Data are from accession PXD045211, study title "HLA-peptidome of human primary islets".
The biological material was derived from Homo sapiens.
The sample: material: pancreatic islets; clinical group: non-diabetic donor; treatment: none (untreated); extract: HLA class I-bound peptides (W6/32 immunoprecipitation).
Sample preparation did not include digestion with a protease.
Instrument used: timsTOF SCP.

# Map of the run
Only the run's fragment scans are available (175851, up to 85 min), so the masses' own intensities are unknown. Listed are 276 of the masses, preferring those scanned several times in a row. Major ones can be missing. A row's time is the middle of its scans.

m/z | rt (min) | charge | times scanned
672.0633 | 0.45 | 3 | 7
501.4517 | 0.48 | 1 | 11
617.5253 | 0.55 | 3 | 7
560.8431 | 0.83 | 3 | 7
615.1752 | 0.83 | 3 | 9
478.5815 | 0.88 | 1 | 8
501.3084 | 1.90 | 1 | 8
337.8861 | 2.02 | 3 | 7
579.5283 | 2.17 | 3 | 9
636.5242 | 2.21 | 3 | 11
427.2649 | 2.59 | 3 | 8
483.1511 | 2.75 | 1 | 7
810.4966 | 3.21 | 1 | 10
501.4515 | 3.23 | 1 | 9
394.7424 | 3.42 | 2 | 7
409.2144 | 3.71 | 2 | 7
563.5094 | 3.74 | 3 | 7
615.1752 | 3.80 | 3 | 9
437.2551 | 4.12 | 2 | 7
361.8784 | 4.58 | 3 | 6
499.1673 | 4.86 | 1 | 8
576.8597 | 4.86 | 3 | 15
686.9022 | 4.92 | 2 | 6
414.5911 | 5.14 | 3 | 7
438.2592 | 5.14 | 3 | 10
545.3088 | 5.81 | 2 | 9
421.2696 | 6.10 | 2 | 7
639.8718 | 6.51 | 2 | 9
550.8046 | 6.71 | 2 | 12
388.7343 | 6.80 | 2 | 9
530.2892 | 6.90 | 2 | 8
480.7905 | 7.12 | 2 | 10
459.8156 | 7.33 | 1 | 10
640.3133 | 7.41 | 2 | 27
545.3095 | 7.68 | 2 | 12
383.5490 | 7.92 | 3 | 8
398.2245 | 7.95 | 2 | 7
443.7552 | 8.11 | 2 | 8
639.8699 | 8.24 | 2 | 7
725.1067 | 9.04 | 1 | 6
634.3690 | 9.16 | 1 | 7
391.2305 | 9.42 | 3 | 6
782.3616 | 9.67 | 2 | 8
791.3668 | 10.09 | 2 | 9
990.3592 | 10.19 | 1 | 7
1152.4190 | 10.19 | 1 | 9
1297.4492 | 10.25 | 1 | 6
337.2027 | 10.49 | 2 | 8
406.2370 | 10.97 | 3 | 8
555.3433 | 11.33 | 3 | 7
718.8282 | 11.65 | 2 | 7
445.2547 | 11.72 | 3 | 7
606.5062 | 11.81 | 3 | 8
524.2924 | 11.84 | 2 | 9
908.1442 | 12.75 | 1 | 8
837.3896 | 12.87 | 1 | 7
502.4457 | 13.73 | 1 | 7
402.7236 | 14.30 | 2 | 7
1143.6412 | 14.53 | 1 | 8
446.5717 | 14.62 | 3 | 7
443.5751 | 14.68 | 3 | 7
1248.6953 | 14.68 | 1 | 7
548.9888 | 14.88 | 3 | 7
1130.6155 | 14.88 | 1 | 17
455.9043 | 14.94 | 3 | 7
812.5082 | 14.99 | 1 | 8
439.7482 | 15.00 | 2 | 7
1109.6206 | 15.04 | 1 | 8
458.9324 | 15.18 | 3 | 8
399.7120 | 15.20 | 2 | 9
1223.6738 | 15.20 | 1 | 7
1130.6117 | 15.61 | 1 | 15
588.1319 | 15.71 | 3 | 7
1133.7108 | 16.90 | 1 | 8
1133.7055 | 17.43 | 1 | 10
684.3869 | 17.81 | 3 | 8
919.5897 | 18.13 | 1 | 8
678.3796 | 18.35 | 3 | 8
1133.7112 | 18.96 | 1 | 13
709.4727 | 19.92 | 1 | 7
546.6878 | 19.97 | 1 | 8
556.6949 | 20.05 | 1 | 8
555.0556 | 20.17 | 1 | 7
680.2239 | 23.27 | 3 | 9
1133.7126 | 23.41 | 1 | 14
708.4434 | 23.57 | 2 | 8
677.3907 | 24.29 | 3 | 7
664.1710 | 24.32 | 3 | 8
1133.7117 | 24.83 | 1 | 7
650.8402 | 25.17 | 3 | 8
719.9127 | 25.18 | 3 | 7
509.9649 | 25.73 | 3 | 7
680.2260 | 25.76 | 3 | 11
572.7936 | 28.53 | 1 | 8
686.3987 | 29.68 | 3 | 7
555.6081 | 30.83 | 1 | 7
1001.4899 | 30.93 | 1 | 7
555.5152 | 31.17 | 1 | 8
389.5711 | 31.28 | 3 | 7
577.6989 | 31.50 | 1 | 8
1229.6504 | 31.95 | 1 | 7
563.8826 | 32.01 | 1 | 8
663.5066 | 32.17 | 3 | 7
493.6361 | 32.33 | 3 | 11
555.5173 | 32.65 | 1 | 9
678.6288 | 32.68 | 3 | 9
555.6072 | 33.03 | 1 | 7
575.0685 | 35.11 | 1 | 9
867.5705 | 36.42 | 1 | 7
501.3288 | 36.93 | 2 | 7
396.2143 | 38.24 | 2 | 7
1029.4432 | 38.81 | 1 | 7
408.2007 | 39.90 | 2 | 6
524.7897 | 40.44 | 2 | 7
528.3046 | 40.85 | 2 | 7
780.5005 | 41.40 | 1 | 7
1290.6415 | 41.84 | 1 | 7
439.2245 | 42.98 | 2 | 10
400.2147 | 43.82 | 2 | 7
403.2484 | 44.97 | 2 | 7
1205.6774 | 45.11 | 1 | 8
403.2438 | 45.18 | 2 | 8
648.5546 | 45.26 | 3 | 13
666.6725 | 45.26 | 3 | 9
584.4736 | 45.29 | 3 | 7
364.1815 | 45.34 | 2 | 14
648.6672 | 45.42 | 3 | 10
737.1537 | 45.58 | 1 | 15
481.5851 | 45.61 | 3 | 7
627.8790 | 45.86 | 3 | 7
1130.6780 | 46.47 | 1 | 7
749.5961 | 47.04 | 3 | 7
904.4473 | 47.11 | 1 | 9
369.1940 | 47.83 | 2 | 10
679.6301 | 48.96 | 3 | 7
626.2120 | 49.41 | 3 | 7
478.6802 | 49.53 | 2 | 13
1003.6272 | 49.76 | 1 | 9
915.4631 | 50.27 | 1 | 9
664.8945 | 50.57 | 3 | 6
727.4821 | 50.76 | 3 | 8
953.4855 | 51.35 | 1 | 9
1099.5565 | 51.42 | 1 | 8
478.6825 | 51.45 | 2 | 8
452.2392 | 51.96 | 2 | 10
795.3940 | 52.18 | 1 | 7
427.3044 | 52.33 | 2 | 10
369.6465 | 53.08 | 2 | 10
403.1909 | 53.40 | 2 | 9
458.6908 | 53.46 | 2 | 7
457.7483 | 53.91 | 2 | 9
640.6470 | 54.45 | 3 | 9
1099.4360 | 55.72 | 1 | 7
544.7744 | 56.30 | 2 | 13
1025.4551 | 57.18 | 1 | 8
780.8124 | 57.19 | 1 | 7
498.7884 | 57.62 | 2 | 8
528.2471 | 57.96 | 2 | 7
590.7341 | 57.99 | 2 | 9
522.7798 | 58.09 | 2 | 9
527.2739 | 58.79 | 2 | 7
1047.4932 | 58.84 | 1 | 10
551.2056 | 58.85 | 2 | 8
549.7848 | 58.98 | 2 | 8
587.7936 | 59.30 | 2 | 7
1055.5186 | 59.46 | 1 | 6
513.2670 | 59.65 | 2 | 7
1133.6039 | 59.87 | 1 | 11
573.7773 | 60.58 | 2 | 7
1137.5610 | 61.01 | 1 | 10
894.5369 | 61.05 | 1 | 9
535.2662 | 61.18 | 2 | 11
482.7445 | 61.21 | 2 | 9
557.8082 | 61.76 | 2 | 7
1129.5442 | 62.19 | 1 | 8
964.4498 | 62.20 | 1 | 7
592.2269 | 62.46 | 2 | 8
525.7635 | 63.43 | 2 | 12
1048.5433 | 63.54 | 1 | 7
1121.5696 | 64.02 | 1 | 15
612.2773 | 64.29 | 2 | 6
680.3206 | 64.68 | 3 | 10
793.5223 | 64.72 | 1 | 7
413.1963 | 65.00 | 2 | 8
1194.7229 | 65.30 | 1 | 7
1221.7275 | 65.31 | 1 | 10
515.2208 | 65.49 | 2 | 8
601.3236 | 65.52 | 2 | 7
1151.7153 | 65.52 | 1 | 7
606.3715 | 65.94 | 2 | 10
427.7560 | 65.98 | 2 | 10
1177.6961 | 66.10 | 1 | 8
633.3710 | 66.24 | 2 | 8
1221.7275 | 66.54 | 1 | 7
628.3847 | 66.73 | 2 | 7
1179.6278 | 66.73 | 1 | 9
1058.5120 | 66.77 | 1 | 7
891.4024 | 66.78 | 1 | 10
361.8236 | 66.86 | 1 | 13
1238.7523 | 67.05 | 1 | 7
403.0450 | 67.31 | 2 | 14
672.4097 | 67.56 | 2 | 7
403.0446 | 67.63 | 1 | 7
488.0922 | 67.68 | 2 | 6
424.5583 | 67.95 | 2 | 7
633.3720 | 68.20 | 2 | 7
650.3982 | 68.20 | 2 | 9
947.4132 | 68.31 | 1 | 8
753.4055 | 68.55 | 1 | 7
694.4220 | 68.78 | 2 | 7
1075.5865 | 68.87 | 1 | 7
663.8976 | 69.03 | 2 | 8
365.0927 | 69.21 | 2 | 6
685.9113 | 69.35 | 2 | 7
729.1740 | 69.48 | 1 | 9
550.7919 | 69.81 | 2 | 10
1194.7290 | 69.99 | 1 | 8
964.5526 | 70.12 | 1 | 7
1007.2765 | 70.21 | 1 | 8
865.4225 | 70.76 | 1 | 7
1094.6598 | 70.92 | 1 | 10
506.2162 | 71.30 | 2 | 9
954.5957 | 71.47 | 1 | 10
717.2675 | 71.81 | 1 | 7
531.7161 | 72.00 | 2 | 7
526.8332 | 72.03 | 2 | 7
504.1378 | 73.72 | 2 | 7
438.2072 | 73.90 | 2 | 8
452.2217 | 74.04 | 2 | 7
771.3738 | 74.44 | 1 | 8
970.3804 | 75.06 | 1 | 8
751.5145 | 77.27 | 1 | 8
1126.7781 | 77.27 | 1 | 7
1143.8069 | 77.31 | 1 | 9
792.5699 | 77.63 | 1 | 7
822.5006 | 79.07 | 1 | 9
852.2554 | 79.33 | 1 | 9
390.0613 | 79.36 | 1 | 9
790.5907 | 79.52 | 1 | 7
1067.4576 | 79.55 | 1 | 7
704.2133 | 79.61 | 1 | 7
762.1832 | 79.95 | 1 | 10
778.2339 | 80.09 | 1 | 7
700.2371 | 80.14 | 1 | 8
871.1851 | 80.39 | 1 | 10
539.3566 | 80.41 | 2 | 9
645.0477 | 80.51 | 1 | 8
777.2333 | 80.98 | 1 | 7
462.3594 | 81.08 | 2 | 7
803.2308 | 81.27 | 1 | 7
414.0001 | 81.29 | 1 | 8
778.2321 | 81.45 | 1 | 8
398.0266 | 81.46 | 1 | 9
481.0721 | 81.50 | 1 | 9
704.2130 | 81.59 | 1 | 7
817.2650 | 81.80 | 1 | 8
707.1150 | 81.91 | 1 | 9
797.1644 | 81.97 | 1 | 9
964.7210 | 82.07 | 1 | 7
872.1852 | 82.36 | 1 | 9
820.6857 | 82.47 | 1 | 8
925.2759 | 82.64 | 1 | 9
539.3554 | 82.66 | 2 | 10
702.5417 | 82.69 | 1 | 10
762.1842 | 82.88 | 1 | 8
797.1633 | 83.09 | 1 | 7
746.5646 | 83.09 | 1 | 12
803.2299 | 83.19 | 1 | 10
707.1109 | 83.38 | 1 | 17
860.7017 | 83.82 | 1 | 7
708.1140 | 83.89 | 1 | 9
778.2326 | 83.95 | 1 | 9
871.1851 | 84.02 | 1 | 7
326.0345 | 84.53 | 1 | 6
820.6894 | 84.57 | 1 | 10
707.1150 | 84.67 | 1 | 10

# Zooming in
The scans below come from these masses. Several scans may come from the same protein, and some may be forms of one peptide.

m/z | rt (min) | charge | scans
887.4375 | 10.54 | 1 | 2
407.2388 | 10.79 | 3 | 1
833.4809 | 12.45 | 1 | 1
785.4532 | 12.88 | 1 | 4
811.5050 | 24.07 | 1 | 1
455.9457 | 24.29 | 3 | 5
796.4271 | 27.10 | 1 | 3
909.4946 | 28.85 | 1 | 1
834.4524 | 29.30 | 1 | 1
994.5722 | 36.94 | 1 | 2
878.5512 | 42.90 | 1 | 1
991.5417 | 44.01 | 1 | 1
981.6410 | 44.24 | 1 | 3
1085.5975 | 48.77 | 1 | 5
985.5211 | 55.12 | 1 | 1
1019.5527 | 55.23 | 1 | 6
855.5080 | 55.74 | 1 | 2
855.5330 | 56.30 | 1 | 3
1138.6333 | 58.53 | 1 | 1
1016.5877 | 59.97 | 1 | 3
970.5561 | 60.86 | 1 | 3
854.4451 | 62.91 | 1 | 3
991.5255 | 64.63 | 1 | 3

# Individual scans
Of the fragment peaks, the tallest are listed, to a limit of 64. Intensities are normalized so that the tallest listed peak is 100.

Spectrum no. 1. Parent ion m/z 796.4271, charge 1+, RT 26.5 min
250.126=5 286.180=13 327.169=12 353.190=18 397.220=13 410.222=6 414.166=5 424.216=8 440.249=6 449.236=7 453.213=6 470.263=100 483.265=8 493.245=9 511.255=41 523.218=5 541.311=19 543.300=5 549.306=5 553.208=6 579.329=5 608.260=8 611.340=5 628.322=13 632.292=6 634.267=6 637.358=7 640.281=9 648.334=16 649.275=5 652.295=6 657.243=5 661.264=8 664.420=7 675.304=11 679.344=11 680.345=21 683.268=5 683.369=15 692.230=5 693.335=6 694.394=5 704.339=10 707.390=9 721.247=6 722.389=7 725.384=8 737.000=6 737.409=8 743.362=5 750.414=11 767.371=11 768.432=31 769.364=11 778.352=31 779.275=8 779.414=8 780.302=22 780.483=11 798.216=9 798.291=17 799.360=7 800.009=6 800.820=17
Fragment matches:
| m/z | ion |
|---|---|
| 286.180 | y3 +PAV |
| 470.263 | y5 +PS |
| 541.311 | y6 +A |
| 628.322 | y7 +S |
| 725.384 | y8 +P |
| 327.169 | b4 |
| 424.216 | b5 +P |
| 511.255 | b6 +S |
| 679.344 | b8 +PA |
| 707.390 | y8-H2O |
| 493.245 | b6-H2O |
| 483.265 | a6 |
| 779.414 | prec-NH3 |
Ranked matches: {"APSAPSPAV": 0.98}
From: Max-binding protein MNT (MNT, Q99583)

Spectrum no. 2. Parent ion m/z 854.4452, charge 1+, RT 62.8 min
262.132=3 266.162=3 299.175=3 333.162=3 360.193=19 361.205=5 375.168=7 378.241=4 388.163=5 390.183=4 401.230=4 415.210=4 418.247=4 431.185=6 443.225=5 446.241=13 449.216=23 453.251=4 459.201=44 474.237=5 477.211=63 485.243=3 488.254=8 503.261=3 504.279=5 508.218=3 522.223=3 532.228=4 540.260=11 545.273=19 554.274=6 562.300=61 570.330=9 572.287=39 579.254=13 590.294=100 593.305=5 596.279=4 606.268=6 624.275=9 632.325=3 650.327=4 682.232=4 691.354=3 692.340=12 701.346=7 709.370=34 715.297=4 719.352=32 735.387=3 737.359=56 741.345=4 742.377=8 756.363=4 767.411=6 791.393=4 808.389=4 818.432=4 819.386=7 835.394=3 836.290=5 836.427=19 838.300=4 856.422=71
Fragment matches:
| m/z | ion |
|---|---|
| 378.241 | y3 +LFV |
| 767.411 | y8 |
| 477.211 | b6 |
| 590.294 | b7 +L |
| 737.359 | b8 +F |
| 388.163 | b5-H2O |
| 459.201 | b6-H2O |
| 572.287 | b7-H2O |
| 719.352 | b8-H2O |
| 449.216 | a6 |
| 562.300 | a7 |
| 709.370 | a8 |
| 836.427 | prec-H2O |
| 299.175 | GGAL internal |
| 333.162 | FGGA internal |
Ranked matches: {"SGFGGALFV": 0.90}
From: Chloride channel protein 2 (CLCN2, P51788)

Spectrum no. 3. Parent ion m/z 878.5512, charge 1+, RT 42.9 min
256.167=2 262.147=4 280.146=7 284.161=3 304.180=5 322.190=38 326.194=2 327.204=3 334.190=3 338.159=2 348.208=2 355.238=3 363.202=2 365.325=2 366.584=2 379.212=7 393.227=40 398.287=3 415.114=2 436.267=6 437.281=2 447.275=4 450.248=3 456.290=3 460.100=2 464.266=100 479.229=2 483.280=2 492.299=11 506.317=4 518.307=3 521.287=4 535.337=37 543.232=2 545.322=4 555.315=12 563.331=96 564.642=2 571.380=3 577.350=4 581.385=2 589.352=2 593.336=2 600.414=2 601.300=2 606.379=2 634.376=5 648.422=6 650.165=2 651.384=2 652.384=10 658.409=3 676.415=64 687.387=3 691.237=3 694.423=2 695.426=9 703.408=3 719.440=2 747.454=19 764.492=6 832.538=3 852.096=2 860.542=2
Fragment matches:
| m/z | ion |
|---|---|
| 694.423 | y7 |
| 322.190 | b3 +ALH |
| 393.227 | b4 +A |
| 464.266 | b5 +A |
| 563.331 | b6 +V |
| 676.415 | b7 +I |
| 747.454 | b8 +A |
| 545.322 | b6-H2O |
| 658.409 | b7-H2O |
| 436.267 | a5 |
| 535.337 | a6 |
| 648.422 | a7 |
| 860.542 | prec-H2O |
| 280.146 | HAA internal |
| 355.238 | AAVI internal |
| 379.212 | HAAV internal |
Ranked matches: {"ALHAAVIAI": 0.99}
From: Ras GTPase-activating-like protein IQGAP1 (IQGAP1, P46940) (or a close relative)

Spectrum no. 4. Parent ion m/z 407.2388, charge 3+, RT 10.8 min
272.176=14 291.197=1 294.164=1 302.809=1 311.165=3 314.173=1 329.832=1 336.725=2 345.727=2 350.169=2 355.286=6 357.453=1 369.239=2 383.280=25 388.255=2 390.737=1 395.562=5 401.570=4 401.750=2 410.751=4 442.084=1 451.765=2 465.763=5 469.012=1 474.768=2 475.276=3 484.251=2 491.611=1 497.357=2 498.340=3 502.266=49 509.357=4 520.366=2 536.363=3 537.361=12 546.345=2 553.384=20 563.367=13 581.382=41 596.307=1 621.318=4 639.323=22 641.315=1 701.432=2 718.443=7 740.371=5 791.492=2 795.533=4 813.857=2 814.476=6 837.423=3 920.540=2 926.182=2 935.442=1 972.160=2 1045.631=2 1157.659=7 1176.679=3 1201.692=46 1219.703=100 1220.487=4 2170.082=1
Fragment matches:
| m/z | ion |
|---|---|
| 272.176 | y2 +PR |
| 502.266 | y4 +TE |
| 639.323 | y5 +H |
| 740.371 | y6 +T |
| 837.423 | y7 +P |
| 383.280 | b3 +RIL |
| 581.382 | b5 +PT |
| 291.197 | b5++ |
| 718.443 | b6 +H |
| 474.768 | b8++ +TE |
| 484.251 | y4-H2O |
| 621.318 | y5-H2O |
| 311.165 | y5-H2O++ |
| 563.367 | b5-H2O |
| 701.432 | b6-NH3 |
| 465.763 | b8-H2O++ |
| 355.286 | a3 |
| 553.384 | a5 |
| 401.570 | prec-NH3+++ |
| 1219.703 | prec |
Ranked matches: {"RILPTHTEPR": 0.99}
From: Cytochrome P450 4F11 (CYP4F11, Q9HBI6)

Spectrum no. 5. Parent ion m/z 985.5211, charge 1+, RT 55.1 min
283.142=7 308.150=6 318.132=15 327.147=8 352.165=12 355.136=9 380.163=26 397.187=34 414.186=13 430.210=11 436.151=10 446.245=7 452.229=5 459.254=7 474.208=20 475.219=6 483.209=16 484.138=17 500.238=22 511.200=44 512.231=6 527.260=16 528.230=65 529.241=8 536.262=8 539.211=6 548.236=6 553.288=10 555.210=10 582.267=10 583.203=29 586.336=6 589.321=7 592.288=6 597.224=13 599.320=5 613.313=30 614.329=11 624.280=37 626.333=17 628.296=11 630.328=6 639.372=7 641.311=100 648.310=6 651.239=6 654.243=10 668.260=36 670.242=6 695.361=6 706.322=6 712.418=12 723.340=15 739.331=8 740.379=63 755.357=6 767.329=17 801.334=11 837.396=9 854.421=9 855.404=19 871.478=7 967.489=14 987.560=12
Fragment matches:
| m/z | ion |
|---|---|
| 871.478 | y8 |
| 397.187 | b4 |
| 528.230 | b5 +M |
| 641.311 | b6 +L |
| 740.379 | b7 +V |
| 854.421 | b8 +N |
| 380.163 | b4-NH3 |
| 511.200 | b5-NH3 |
| 624.280 | b6-NH3 |
| 723.340 | b7-NH3 |
| 837.396 | b8-NH3 |
| 500.238 | a5 |
| 613.313 | a6 |
| 967.489 | prec-H2O |
| 283.142 | PNA internal |
| 414.186 | PNAM internal |
| 430.210 | NAML internal |
| 527.260 | PNAML internal |
| 626.333 | PNAMLV internal |
| 529.241 | b5 13C |
Ranked matches: {"NPNAMLVNL": 0.99}
From: Ras GTPase-activating-like protein IQGAP1 (IQGAP1, P46940)

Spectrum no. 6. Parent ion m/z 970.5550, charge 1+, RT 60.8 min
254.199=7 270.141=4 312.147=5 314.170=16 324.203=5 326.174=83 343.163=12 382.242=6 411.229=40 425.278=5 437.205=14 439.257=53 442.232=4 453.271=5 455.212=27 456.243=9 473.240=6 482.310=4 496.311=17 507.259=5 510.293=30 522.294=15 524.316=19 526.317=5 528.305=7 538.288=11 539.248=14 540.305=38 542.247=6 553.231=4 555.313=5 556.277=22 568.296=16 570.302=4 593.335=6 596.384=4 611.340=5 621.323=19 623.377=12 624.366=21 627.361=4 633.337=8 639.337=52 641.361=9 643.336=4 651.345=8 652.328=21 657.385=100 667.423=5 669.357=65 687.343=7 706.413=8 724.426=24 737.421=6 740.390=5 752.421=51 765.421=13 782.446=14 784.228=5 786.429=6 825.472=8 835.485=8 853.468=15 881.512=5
Fragment matches:
| m/z | ion |
|---|---|
| 657.385 | y6 |
| 786.429 | y7 +E |
| 314.170 | b3 +ALE |
| 411.229 | b4 +P |
| 524.316 | b5 +I |
| 639.337 | b6 +D |
| 752.421 | b7 +I |
| 853.468 | b8 +T |
| 881.512 | y8-H2O |
| 621.323 | b6-H2O |
| 496.311 | a5 |
| 611.340 | a6 |
| 724.426 | a7 |
| 825.472 | a8 |
| 326.174 | PID internal |
| 439.257 | PIDI internal |
| 453.271 | LEPI internal |
| 455.212 | EPID internal |
| 540.305 | PIDIT internal |
Ranked matches: {"ALEPIDITV": 0.99}
From: Double-strand-break repair protein rad21 homolog (RAD21, O60216)

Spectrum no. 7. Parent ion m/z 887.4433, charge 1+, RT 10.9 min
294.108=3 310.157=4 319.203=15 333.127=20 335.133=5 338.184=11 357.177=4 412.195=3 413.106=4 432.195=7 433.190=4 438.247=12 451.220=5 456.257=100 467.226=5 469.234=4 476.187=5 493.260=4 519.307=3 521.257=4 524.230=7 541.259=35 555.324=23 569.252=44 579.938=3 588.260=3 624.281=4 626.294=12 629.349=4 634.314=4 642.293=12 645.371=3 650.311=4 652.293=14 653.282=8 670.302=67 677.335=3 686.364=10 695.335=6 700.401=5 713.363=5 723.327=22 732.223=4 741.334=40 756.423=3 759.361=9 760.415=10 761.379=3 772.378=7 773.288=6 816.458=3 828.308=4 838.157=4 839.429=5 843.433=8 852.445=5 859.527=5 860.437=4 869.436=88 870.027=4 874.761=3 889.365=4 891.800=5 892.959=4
Fragment matches:
| m/z | ion |
|---|---|
| 319.203 | y3 +TAK |
| 456.257 | y4 +H |
| 555.324 | y5 +V |
| 686.364 | y6 +M |
| 333.127 | b3 +SNM |
| 432.195 | b4 +V |
| 569.252 | b5 +H |
| 670.302 | b6 +T |
| 741.334 | b7 +A |
| 438.247 | y4-H2O |
| 652.293 | b6-H2O |
| 653.282 | b6-NH3 |
| 723.327 | b7-H2O |
| 541.259 | a5 |
| 869.436 | prec-H2O |
| 310.157 | HTA internal |
| 338.184 | VHT internal |
Ranked matches: {"SNMVHTAK": 0.99}
From: Rab3 GTPase-activating protein catalytic subunit (RAB3GAP1, Q15042)

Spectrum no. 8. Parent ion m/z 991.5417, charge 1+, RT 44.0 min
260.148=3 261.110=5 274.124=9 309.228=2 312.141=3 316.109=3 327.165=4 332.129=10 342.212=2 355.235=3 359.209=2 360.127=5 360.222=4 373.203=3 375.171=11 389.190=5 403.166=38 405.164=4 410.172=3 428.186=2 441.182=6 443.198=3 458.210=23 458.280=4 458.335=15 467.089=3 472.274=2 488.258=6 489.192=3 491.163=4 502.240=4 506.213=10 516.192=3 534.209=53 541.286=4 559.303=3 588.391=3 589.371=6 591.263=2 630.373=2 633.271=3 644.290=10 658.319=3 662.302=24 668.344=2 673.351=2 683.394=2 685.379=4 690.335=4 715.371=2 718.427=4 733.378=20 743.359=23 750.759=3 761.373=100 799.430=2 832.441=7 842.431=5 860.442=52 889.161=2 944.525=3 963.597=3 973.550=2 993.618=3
Fragment matches:
| m/z | ion |
|---|---|
| 458.335 | y4 |
| 589.371 | y5 +M |
| 718.427 | y6 +E |
| 274.124 | b3 +AMA |
| 403.166 | b4 +E |
| 534.209 | b5 +M |
| 662.302 | b6 +K |
| 761.373 | b7 +V |
| 860.442 | b8 +V |
| 516.192 | b5-H2O |
| 644.290 | b6-H2O |
| 743.359 | b7-H2O |
| 842.431 | b8-H2O |
| 375.171 | a4 |
| 506.213 | a5 |
| 733.378 | a7 |
| 832.441 | a8 |
| 260.148 | MK internal |
| 332.129 | MAE internal |
| 359.209 | MKV internal |
| 389.190 | EMK internal |
| 458.280 | MKVV internal |
| 488.258 | EMKV internal |
Ranked matches: {"AMAEMKVVL": 0.99}
From: Cytochrome P450 4F11 (CYP4F11, Q9HBI6) (or a close relative)

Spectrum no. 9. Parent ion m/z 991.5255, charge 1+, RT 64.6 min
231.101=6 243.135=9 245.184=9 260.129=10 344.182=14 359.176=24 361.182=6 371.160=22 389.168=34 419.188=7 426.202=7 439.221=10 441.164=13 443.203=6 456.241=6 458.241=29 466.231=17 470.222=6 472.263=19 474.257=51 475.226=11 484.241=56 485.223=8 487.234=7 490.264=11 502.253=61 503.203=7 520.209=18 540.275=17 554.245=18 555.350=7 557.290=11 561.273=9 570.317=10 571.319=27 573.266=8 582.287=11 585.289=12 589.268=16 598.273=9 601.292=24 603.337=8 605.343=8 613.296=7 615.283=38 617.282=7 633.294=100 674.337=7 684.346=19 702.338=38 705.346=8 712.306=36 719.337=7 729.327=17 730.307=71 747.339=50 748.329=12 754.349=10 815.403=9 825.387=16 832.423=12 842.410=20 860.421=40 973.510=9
Fragment matches:
| m/z | ion |
|---|---|
| 245.184 | y2 +IL |
| 490.264 | y4 +MN |
| 260.129 | b3 +SAT |
| 389.168 | b4 +E |
| 502.253 | b5 +L |
| 633.294 | b6 +M |
| 747.339 | b7 +N |
| 860.421 | b8 +I |
| 472.263 | y4-H2O |
| 371.160 | b4-H2O |
| 484.241 | b5-H2O |
| 615.283 | b6-H2O |
| 729.327 | b7-H2O |
| 730.307 | b7-NH3 |
| 842.410 | b8-H2O |
| 474.257 | a5 |
| 719.337 | a7 |
| 832.423 | a8 |
| 973.510 | prec-H2O |
| 231.101 | TE internal |
| 243.135 | EL internal |
| 344.182 | TEL internal |
| 359.176 | LMN internal |
| 475.226 | TELM internal |
Ranked matches: {"SATELMNIL": 0.99}
From: Calpain small subunit 1 (CAPNS1, P04632)

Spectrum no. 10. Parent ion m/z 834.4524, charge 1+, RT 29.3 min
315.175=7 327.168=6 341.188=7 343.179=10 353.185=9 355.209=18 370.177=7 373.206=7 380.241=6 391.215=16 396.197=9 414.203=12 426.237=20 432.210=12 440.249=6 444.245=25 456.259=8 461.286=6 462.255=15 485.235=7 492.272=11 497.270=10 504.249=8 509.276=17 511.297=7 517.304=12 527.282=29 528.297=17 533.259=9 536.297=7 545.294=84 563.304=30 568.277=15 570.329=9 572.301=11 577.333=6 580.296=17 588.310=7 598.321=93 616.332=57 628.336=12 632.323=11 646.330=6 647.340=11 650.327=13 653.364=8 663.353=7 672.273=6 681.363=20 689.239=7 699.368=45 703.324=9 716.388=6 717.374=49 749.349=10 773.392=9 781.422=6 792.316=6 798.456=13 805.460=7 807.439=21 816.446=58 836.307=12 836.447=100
Fragment matches:
| m/z | ion |
|---|---|
| 391.215 | y4 |
| 462.255 | y5 +A |
| 563.304 | y6 +T |
| 650.327 | y7 +S |
| 373.206 | b4 |
| 444.245 | b5 +A |
| 545.294 | b6 +T |
| 616.332 | b7 +A |
| 717.374 | b8 +T |
| 632.323 | y7-H2O |
| 426.237 | b5-H2O |
| 527.282 | b6-H2O |
| 598.321 | b7-H2O |
| 699.368 | b8-H2O |
| 517.304 | a6 |
| 816.446 | prec-H2O |
Ranked matches: {"ALSTATATV": 0.99}
From: Epiplakin (EPPK1, P58107)

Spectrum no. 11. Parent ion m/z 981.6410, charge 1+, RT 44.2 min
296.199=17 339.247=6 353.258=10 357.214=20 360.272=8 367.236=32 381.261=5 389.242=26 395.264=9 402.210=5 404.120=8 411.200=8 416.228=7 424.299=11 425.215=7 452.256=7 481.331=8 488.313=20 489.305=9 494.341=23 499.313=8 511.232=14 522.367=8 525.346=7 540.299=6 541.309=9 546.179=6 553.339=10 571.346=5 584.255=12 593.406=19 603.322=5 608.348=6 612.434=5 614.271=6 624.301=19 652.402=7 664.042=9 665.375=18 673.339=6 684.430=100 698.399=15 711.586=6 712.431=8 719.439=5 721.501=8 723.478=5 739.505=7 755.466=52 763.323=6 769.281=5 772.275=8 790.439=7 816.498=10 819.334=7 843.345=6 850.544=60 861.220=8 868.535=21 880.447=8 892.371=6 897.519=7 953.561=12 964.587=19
Fragment matches:
| m/z | ion |
|---|---|
| 389.242 | y3 +KEI |
| 488.313 | y4 +V |
| 684.430 | y6 +PV |
| 755.466 | y7 +A |
| 868.535 | y8 +L |
| 395.264 | b4 |
| 494.341 | b5 +V |
| 593.406 | b6 +V |
| 721.501 | b7 +K |
| 850.544 | b8 +E |
| 964.587 | prec-NH3 |
| 296.199 | PVV internal |
| 357.214 | VKE internal |
| 367.236 | APVV internal |
| 424.299 | PVVK internal |
| 553.339 | PVVKE internal |
Ranked matches: {"ILAPVVKEI": 0.70, "LLAPVVKEI": 0.30}
From: Ras GTPase-activating-like protein IQGAP1 (IQGAP1, P46940) (or a close relative)

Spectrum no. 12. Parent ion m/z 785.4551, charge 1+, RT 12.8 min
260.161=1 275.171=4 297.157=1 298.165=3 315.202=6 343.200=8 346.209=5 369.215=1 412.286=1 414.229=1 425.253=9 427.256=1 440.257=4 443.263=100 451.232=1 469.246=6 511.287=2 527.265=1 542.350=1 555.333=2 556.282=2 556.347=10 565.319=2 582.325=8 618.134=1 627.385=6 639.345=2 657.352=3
Fragment matches:
| m/z | ion |
|---|---|
| 275.171 | y3 +AGK |
| 346.209 | y4 +A |
| 443.263 | y5 +P |
| 556.347 | y6 +I |
| 627.385 | y7 +A |
| 343.200 | b4 |
| 440.257 | b5 +P |
| 511.287 | b6 +A |
| 582.325 | b7 +A |
| 639.345 | b8 +G |
| 315.202 | a4 |
| 297.157 | PAAG internal |
Ranked matches: {"SAAIPAAGK": 0.99}
From: Specifically androgen-regulated gene protein (SARG, Q9BW04)

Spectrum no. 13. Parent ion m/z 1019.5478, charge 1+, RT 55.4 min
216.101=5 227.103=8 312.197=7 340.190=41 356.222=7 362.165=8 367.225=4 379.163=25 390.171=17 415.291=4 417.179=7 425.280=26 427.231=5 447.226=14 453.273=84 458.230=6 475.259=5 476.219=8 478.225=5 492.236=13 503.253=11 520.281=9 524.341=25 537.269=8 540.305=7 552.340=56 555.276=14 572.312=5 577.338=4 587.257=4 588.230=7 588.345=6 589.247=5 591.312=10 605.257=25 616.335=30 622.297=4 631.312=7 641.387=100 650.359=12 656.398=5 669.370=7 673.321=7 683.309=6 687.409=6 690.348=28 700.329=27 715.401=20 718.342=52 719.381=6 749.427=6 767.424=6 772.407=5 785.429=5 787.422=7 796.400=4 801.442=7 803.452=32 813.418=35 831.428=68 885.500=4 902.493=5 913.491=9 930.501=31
Fragment matches:
| m/z | ion |
|---|---|
| 415.291 | y4 |
| 641.387 | y6 +PE |
| 216.101 | b2 +SQ |
| 379.163 | b3 +Y |
| 476.219 | b4 +P |
| 605.257 | b5 +E |
| 718.342 | b6 +L |
| 831.428 | b7 +L |
| 930.501 | b8 +V |
| 587.257 | b5-H2O |
| 588.230 | b5-NH3 |
| 700.329 | b6-H2O |
| 813.418 | b7-H2O |
| 913.491 | b8-NH3 |
| 690.348 | a6 |
| 902.493 | a8 |
| 340.190 | PEL internal |
| 356.222 | ELL internal |
| 390.171 | YPE internal |
| 453.273 | PELL internal |
| 503.253 | YPEL internal |
| 552.340 | PELLV internal |
Ranked matches: {"SQYPELLVA": 0.99}
From: Cytoplasmic dynein 1 intermediate chain 2 (DYNC1I2, Q13409)

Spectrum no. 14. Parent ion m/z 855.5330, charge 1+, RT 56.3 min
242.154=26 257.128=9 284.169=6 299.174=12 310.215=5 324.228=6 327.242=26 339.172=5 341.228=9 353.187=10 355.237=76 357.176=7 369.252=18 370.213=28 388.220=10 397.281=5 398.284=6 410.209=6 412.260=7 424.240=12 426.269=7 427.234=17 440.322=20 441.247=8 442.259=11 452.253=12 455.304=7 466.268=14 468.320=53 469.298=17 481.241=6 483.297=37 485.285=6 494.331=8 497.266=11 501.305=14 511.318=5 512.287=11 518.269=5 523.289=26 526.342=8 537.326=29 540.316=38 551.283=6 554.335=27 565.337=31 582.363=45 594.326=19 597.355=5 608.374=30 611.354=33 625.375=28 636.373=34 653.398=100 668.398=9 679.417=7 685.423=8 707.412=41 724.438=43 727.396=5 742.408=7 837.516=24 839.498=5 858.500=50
Fragment matches:
| m/z | ion |
|---|---|
| 388.220 | y4 |
| 501.305 | y5 +I |
| 685.423 | y7 +AL |
| 242.154 | b3 +AVA |
| 355.237 | b4 +L |
| 468.320 | b5 +I |
| 582.363 | b6 +N |
| 653.398 | b7 +A |
| 724.438 | b8 +A |
| 370.213 | y4-H2O |
| 668.398 | y7-NH3 |
| 565.337 | b6-NH3 |
| 636.373 | b7-NH3 |
| 707.412 | b8-NH3 |
| 327.242 | a4 |
| 440.322 | a5 |
| 837.516 | prec-H2O |
| 257.128 | NAA internal |
| 299.174 | INA internal |
| 397.281 | VALI internal |
| 412.260 | ALIN internal |
Ranked matches: {"AVALINAAI": 0.99}
From: Ras GTPase-activating-like protein IQGAP1 (IQGAP1, P46940)

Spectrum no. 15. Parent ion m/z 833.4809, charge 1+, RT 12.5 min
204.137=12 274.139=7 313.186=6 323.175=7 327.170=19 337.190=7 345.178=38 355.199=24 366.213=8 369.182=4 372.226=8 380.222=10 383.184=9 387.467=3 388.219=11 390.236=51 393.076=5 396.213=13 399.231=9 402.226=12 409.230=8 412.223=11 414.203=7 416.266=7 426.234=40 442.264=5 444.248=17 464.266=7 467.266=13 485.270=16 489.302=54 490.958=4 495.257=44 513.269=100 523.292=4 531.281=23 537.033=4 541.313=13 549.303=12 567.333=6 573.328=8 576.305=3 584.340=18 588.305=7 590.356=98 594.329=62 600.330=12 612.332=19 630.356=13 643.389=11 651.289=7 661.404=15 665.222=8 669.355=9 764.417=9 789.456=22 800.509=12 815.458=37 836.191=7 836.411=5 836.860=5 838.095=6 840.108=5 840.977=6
Fragment matches:
| m/z | ion |
|---|---|
| 204.137 | y2 +GK |
| 390.236 | y4 +SV |
| 489.302 | y5 +V |
| 590.356 | y6 +T |
| 661.404 | y7 +A |
| 345.178 | b4 |
| 444.248 | b5 +V |
| 531.281 | b6 +S |
| 630.356 | b7 +V |
| 372.226 | y4-H2O |
| 573.328 | y6-NH3 |
| 643.389 | y7-H2O |
| 327.170 | b4-H2O |
| 426.234 | b5-H2O |
| 513.269 | b6-H2O |
| 612.332 | b7-H2O |
| 669.355 | b8-H2O |
| 815.458 | prec-H2O |
| 274.139 | TAT internal |
Ranked matches: {"ATATVSVGK": 0.99}
From: Epiplakin (EPPK1, P58107)

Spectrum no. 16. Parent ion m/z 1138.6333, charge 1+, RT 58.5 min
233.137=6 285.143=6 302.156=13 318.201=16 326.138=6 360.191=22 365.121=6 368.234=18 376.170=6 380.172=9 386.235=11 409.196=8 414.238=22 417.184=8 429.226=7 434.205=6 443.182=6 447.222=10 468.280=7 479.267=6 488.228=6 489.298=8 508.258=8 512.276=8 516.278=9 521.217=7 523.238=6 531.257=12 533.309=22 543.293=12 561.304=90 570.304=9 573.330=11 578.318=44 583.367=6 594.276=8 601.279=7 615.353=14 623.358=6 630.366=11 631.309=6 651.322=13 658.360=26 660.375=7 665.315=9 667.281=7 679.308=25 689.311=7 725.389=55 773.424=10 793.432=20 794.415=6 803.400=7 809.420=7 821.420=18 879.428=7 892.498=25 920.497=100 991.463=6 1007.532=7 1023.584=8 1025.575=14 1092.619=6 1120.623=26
Fragment matches:
| m/z | ion |
|---|---|
| 318.201 | y3 +VSI |
| 578.318 | y5 +PY |
| 725.389 | y6 +F |
| 414.238 | b4 |
| 561.304 | b5 +F |
| 658.360 | b6 +P |
| 821.420 | b7 +Y |
| 920.497 | b8 +V |
| 1007.532 | b9 +S |
| 879.428 | y8-H2O |
| 543.293 | b5-H2O |
| 803.400 | b7-H2O |
| 386.235 | a4 |
| 533.309 | a5 |
| 630.366 | a6 |
| 793.432 | a7 |
| 892.498 | a8 |
| 1120.623 | prec-H2O |
| 360.191 | PYV internal |
| 417.184 | GDFP internal |
| 447.222 | PYVS internal |
Ranked matches: {"KLGDFPYVSI": 0.99}
From: UBX domain-containing protein 7 (UBXN7, O94888)

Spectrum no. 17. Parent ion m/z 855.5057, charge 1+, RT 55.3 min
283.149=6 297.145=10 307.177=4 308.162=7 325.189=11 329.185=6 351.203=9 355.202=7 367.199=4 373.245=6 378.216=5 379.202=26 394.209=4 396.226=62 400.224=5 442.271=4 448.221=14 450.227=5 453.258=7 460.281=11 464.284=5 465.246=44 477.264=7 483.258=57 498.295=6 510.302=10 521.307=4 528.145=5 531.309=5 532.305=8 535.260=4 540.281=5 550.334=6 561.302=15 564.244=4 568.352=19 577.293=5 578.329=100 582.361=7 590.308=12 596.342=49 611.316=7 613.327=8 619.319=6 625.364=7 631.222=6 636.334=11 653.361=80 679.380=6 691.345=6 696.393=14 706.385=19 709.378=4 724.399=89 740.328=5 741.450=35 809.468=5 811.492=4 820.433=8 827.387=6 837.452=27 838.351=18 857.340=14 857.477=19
Fragment matches:
| m/z | ion |
|---|---|
| 373.245 | y4 |
| 460.281 | y5 +S |
| 531.309 | y6 +A |
| 741.450 | y8 +PI |
| 325.189 | b3 +NPI |
| 396.226 | b4 +A |
| 483.258 | b5 +S |
| 596.342 | b6 +L |
| 653.361 | b7 +G |
| 724.399 | b8 +A |
| 442.271 | y5-H2O |
| 378.216 | b4-H2O |
| 379.202 | b4-NH3 |
| 465.246 | b5-H2O |
| 578.329 | b6-H2O |
| 636.334 | b7-NH3 |
| 706.385 | b8-H2O |
| 568.352 | a6 |
| 625.364 | a7 |
| 329.185 | ASLG internal |
Ranked matches: {"NPIASLGAL": 0.99}
From: CUGBP Elav-like family member 1 (CELF1, Q92879)

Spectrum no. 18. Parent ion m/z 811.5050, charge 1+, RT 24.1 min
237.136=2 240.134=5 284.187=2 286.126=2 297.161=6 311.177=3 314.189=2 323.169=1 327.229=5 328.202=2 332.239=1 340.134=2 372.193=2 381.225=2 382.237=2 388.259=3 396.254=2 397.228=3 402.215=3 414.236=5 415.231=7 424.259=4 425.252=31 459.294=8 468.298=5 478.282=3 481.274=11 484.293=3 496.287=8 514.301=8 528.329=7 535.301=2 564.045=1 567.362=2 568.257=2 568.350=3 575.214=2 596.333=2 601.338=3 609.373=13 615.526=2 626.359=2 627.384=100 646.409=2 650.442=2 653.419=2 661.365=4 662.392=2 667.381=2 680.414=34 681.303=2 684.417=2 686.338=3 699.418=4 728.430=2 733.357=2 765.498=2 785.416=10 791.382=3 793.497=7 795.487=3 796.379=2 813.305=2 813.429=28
Fragment matches:
| m/z | ion |
|---|---|
| 388.259 | y4 |
| 459.294 | y5 +A |
| 627.384 | y7 +PA |
| 424.259 | b5 |
| 481.274 | b6 +G |
| 609.373 | b7 +K |
| 680.414 | b8 +A |
| 662.392 | b8-H2O |
| 793.497 | prec-H2O |
| 240.134 | PAA internal |
| 297.161 | PAAG internal |
| 328.202 | AAGK internal |
| 425.252 | PAAGK internal |
| 496.287 | PAAGKA internal |
Ranked matches: {"AIPAAGKAL": 0.98}
From: Specifically androgen-regulated gene protein (SARG, Q9BW04)

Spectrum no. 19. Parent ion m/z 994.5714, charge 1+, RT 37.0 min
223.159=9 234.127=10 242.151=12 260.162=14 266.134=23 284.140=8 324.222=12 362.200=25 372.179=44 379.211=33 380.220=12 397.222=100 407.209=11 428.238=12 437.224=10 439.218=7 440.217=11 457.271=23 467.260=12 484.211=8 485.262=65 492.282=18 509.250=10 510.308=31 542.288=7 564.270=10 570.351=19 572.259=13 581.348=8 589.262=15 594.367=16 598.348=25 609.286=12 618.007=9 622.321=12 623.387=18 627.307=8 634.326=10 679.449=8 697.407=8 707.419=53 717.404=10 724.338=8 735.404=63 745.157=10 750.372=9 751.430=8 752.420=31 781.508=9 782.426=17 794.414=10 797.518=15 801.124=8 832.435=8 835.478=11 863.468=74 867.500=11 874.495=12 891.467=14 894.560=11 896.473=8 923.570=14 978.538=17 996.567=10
Fragment matches:
| m/z | ion |
|---|---|
| 260.162 | y2 +QI |
| 397.222 | y3 +H |
| 510.308 | y4 +I |
| 623.387 | y5 +I |
| 372.179 | b3 +LEE |
| 485.262 | b4 +I |
| 598.348 | b5 +I |
| 735.404 | b6 +H |
| 863.468 | b7 +Q |
| 242.151 | y2-H2O |
| 379.211 | y3-H2O |
| 717.404 | b6-H2O |
| 457.271 | a4 |
| 570.351 | a5 |
| 707.419 | a6 |
| 835.478 | a7 |
| 380.220 | y3-H2O 13C |
Ranked matches: {"LEEIIHQI": 0.99}
From: Rab3 GTPase-activating protein catalytic subunit (RAB3GAP1, Q15042)

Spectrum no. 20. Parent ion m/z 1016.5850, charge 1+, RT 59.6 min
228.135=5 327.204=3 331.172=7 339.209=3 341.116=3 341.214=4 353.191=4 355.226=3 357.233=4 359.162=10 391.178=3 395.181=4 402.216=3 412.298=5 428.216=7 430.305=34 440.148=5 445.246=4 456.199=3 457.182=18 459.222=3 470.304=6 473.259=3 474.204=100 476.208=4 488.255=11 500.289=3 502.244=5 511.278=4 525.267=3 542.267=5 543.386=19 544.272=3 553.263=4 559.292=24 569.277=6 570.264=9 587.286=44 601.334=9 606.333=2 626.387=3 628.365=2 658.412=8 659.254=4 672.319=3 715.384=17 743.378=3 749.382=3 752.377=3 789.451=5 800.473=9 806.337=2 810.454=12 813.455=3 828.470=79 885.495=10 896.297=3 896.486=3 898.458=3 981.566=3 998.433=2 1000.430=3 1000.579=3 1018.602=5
Fragment matches:
| m/z | ion |
|---|---|
| 430.305 | y4 |
| 543.386 | y5 +I |
| 658.412 | y6 +D |
| 789.451 | y7 +M |
| 228.135 | b2 +NL |
| 474.204 | b4 +MD |
| 587.286 | b5 +I |
| 715.384 | b6 +K |
| 828.470 | b7 +I |
| 885.495 | b8 +G |
| 412.298 | y4-H2O |
| 456.199 | b4-H2O |
| 457.182 | b4-NH3 |
| 569.277 | b5-H2O |
| 570.264 | b5-NH3 |
| 810.454 | b7-H2O |
| 559.292 | a5 |
| 800.473 | a7 |
| 470.304 | DIKI internal |
| 488.255 | MDIK internal |
Ranked matches: {"NLMDIKIGL": 0.95}
From: Ras GTPase-activating-like protein IQGAP1 (IQGAP1, P46940) (or a close relative)

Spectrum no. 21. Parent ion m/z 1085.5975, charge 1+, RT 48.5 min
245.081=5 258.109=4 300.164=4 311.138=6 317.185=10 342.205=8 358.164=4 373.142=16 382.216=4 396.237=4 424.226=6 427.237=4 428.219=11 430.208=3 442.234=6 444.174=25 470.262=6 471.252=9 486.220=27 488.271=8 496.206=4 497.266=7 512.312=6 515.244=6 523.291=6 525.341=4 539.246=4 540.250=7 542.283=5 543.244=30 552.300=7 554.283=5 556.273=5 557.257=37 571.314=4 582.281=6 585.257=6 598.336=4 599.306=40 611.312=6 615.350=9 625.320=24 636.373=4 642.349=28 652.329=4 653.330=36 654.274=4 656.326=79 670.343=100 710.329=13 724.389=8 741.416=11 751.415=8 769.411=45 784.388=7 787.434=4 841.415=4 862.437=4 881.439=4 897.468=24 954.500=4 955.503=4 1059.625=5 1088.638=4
Fragment matches:
| m/z | ion |
|---|---|
| 317.185 | y3 +QGL |
| 615.350 | y6 +QAV |
| 342.205 | b3 +ILD |
| 471.252 | b4 +E |
| 599.306 | b5 +Q |
| 670.343 | b6 +A |
| 769.411 | b7 +V |
| 897.468 | b8 +Q |
| 954.500 | b9 +G |
| 470.262 | y5-NH3 |
| 598.336 | y6-NH3 |
| 841.415 | y8-H2O |
| 582.281 | b5-NH3 |
| 652.329 | b6-H2O |
| 653.330 | b6-NH3 |
| 751.415 | b7-H2O |
| 571.314 | a5 |
| 642.349 | a6 |
| 741.416 | a7 |
| 245.081 | DE internal |
| 258.109 | EQ internal |
| 358.164 | LDE internal |
| 373.142 | DEQ internal |
| 427.237 | QAVQ internal |
| 428.219 | EQAV internal |
| 444.174 | DEQA internal |
| 486.220 | LDEQ internal |
| 955.503 | b9 13C |
Ranked matches: {"ILDEQAVQGL": 0.99}
From: Epiplakin (EPPK1, P58107)

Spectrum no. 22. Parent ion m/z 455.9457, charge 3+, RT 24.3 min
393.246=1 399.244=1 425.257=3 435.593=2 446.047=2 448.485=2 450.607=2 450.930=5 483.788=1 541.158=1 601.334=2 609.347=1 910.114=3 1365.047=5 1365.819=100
Fragment matches: no ion series assigned
Ranked matches: unassigned

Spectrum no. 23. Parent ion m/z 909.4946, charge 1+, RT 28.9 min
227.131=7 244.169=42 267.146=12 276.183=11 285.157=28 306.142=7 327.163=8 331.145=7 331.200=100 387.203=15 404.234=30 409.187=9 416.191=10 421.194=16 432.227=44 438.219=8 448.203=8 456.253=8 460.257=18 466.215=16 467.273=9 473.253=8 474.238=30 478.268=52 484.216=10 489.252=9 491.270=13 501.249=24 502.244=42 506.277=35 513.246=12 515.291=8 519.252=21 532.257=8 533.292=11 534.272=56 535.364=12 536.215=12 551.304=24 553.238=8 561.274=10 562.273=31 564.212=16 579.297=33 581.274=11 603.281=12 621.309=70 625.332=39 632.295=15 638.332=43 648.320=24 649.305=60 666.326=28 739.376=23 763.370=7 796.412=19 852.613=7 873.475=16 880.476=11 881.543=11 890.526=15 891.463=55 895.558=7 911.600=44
Fragment matches:
| m/z | ion |
|---|---|
| 244.169 | y2 +PK |
| 331.200 | y3 +S |
| 478.268 | y4 +F |
| 625.332 | y5 +F |
| 739.376 | y6 +N |
| 796.412 | y7 +G |
| 285.157 | b3 +LGN |
| 432.227 | b4 +F |
| 579.297 | b5 +F |
| 666.326 | b6 +S |
| 763.370 | b7 +P |
| 460.257 | y4-H2O |
| 561.274 | b5-H2O |
| 562.273 | b5-NH3 |
| 648.320 | b6-H2O |
| 649.305 | b6-NH3 |
| 404.234 | a4 |
| 551.304 | a5 |
| 638.332 | a6 |
| 891.463 | prec-H2O |
| 409.187 | NFF internal |
| 466.215 | GNFF internal |
Ranked matches: {"LGNFFSPK": 0.99}
From: Ras GTPase-activating-like protein IQGAP1 (IQGAP1, P46940)

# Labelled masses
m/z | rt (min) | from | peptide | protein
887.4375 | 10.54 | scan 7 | SNMVHTAK | RAB3GAP1
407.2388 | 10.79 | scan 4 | RILPTHTEPR | CYP4F11
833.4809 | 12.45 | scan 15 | ATATVSVGK | EPPK1
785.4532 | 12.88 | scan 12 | SAAIPAAGK | SARG
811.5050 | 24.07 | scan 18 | AIPAAGKAL | SARG
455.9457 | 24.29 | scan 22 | no label | -
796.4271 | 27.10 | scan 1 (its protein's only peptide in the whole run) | APSAPSPAV | MNT (rests on one peptide)
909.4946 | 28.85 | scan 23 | LGNFFSPK | IQGAP1
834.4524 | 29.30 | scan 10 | ALSTATATV | EPPK1
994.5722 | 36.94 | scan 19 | LEEIIHQI | RAB3GAP1
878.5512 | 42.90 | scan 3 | ALHAAVIAI | IQGAP1 (or a close relative)
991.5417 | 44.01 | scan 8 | AMAEMKVVL | CYP4F11 (or a close relative)
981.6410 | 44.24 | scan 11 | ILAPVVKEI (I or L uncertain) | IQGAP1 (or a close relative)
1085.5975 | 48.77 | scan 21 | ILDEQAVQGL | EPPK1
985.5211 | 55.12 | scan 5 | NPNAMLVNL | IQGAP1
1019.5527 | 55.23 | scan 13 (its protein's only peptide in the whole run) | SQYPELLVA | DYNC1I2 (rests on one peptide)
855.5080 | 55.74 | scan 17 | NPIASLGAL | CELF1
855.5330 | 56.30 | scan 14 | AVALINAAI | IQGAP1
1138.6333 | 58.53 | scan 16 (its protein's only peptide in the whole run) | KLGDFPYVSI | UBXN7 (rests on one peptide)
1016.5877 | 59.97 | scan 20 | NLMDIKIGL | IQGAP1 (or a close relative)
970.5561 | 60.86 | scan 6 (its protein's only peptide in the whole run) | ALEPIDITV | RAD21 (rests on one peptide)
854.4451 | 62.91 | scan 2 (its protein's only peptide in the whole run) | SGFGGALFV | CLCN2 (rests on one peptide)
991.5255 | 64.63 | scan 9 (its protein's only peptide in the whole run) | SATELMNIL | CAPNS1 (rests on one peptide)

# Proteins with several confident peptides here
- Scans 3, 5, 11, 14, 20 and 23: 6 peptides of Ras GTPase-activating-like protein IQGAP1 (IQGAP1, P46940). These scans cover residues 81-88, 216-224, 242-250, 391-399, 911-919 and 1071-1079 of its 1657 residues. 3 of the peptides could also come from a close relative.
- Scans 4 and 8: 2 peptides of Cytochrome P450 4F11 (CYP4F11, Q9HBI6). These scans cover residues 474-482 and 490-499 of its 524 residues. 1 of the peptides could also come from a close relative.
- Scans 7 and 19: 2 peptides of Rab3 GTPase-activating protein catalytic subunit (RAB3GAP1, Q15042). These scans cover residues 381-388 and 829-836 of its 981 residues.
- Scans 10, 15 and 21: 3 peptides of Epiplakin (EPPK1, P58107). These scans cover residues 252-261 and 490-502 of its 5088 residues.
- Scans 12 and 18: 2 peptides of Specifically androgen-regulated gene protein (SARG, Q9BW04). These scans cover residues 400-410 of its 601 residues.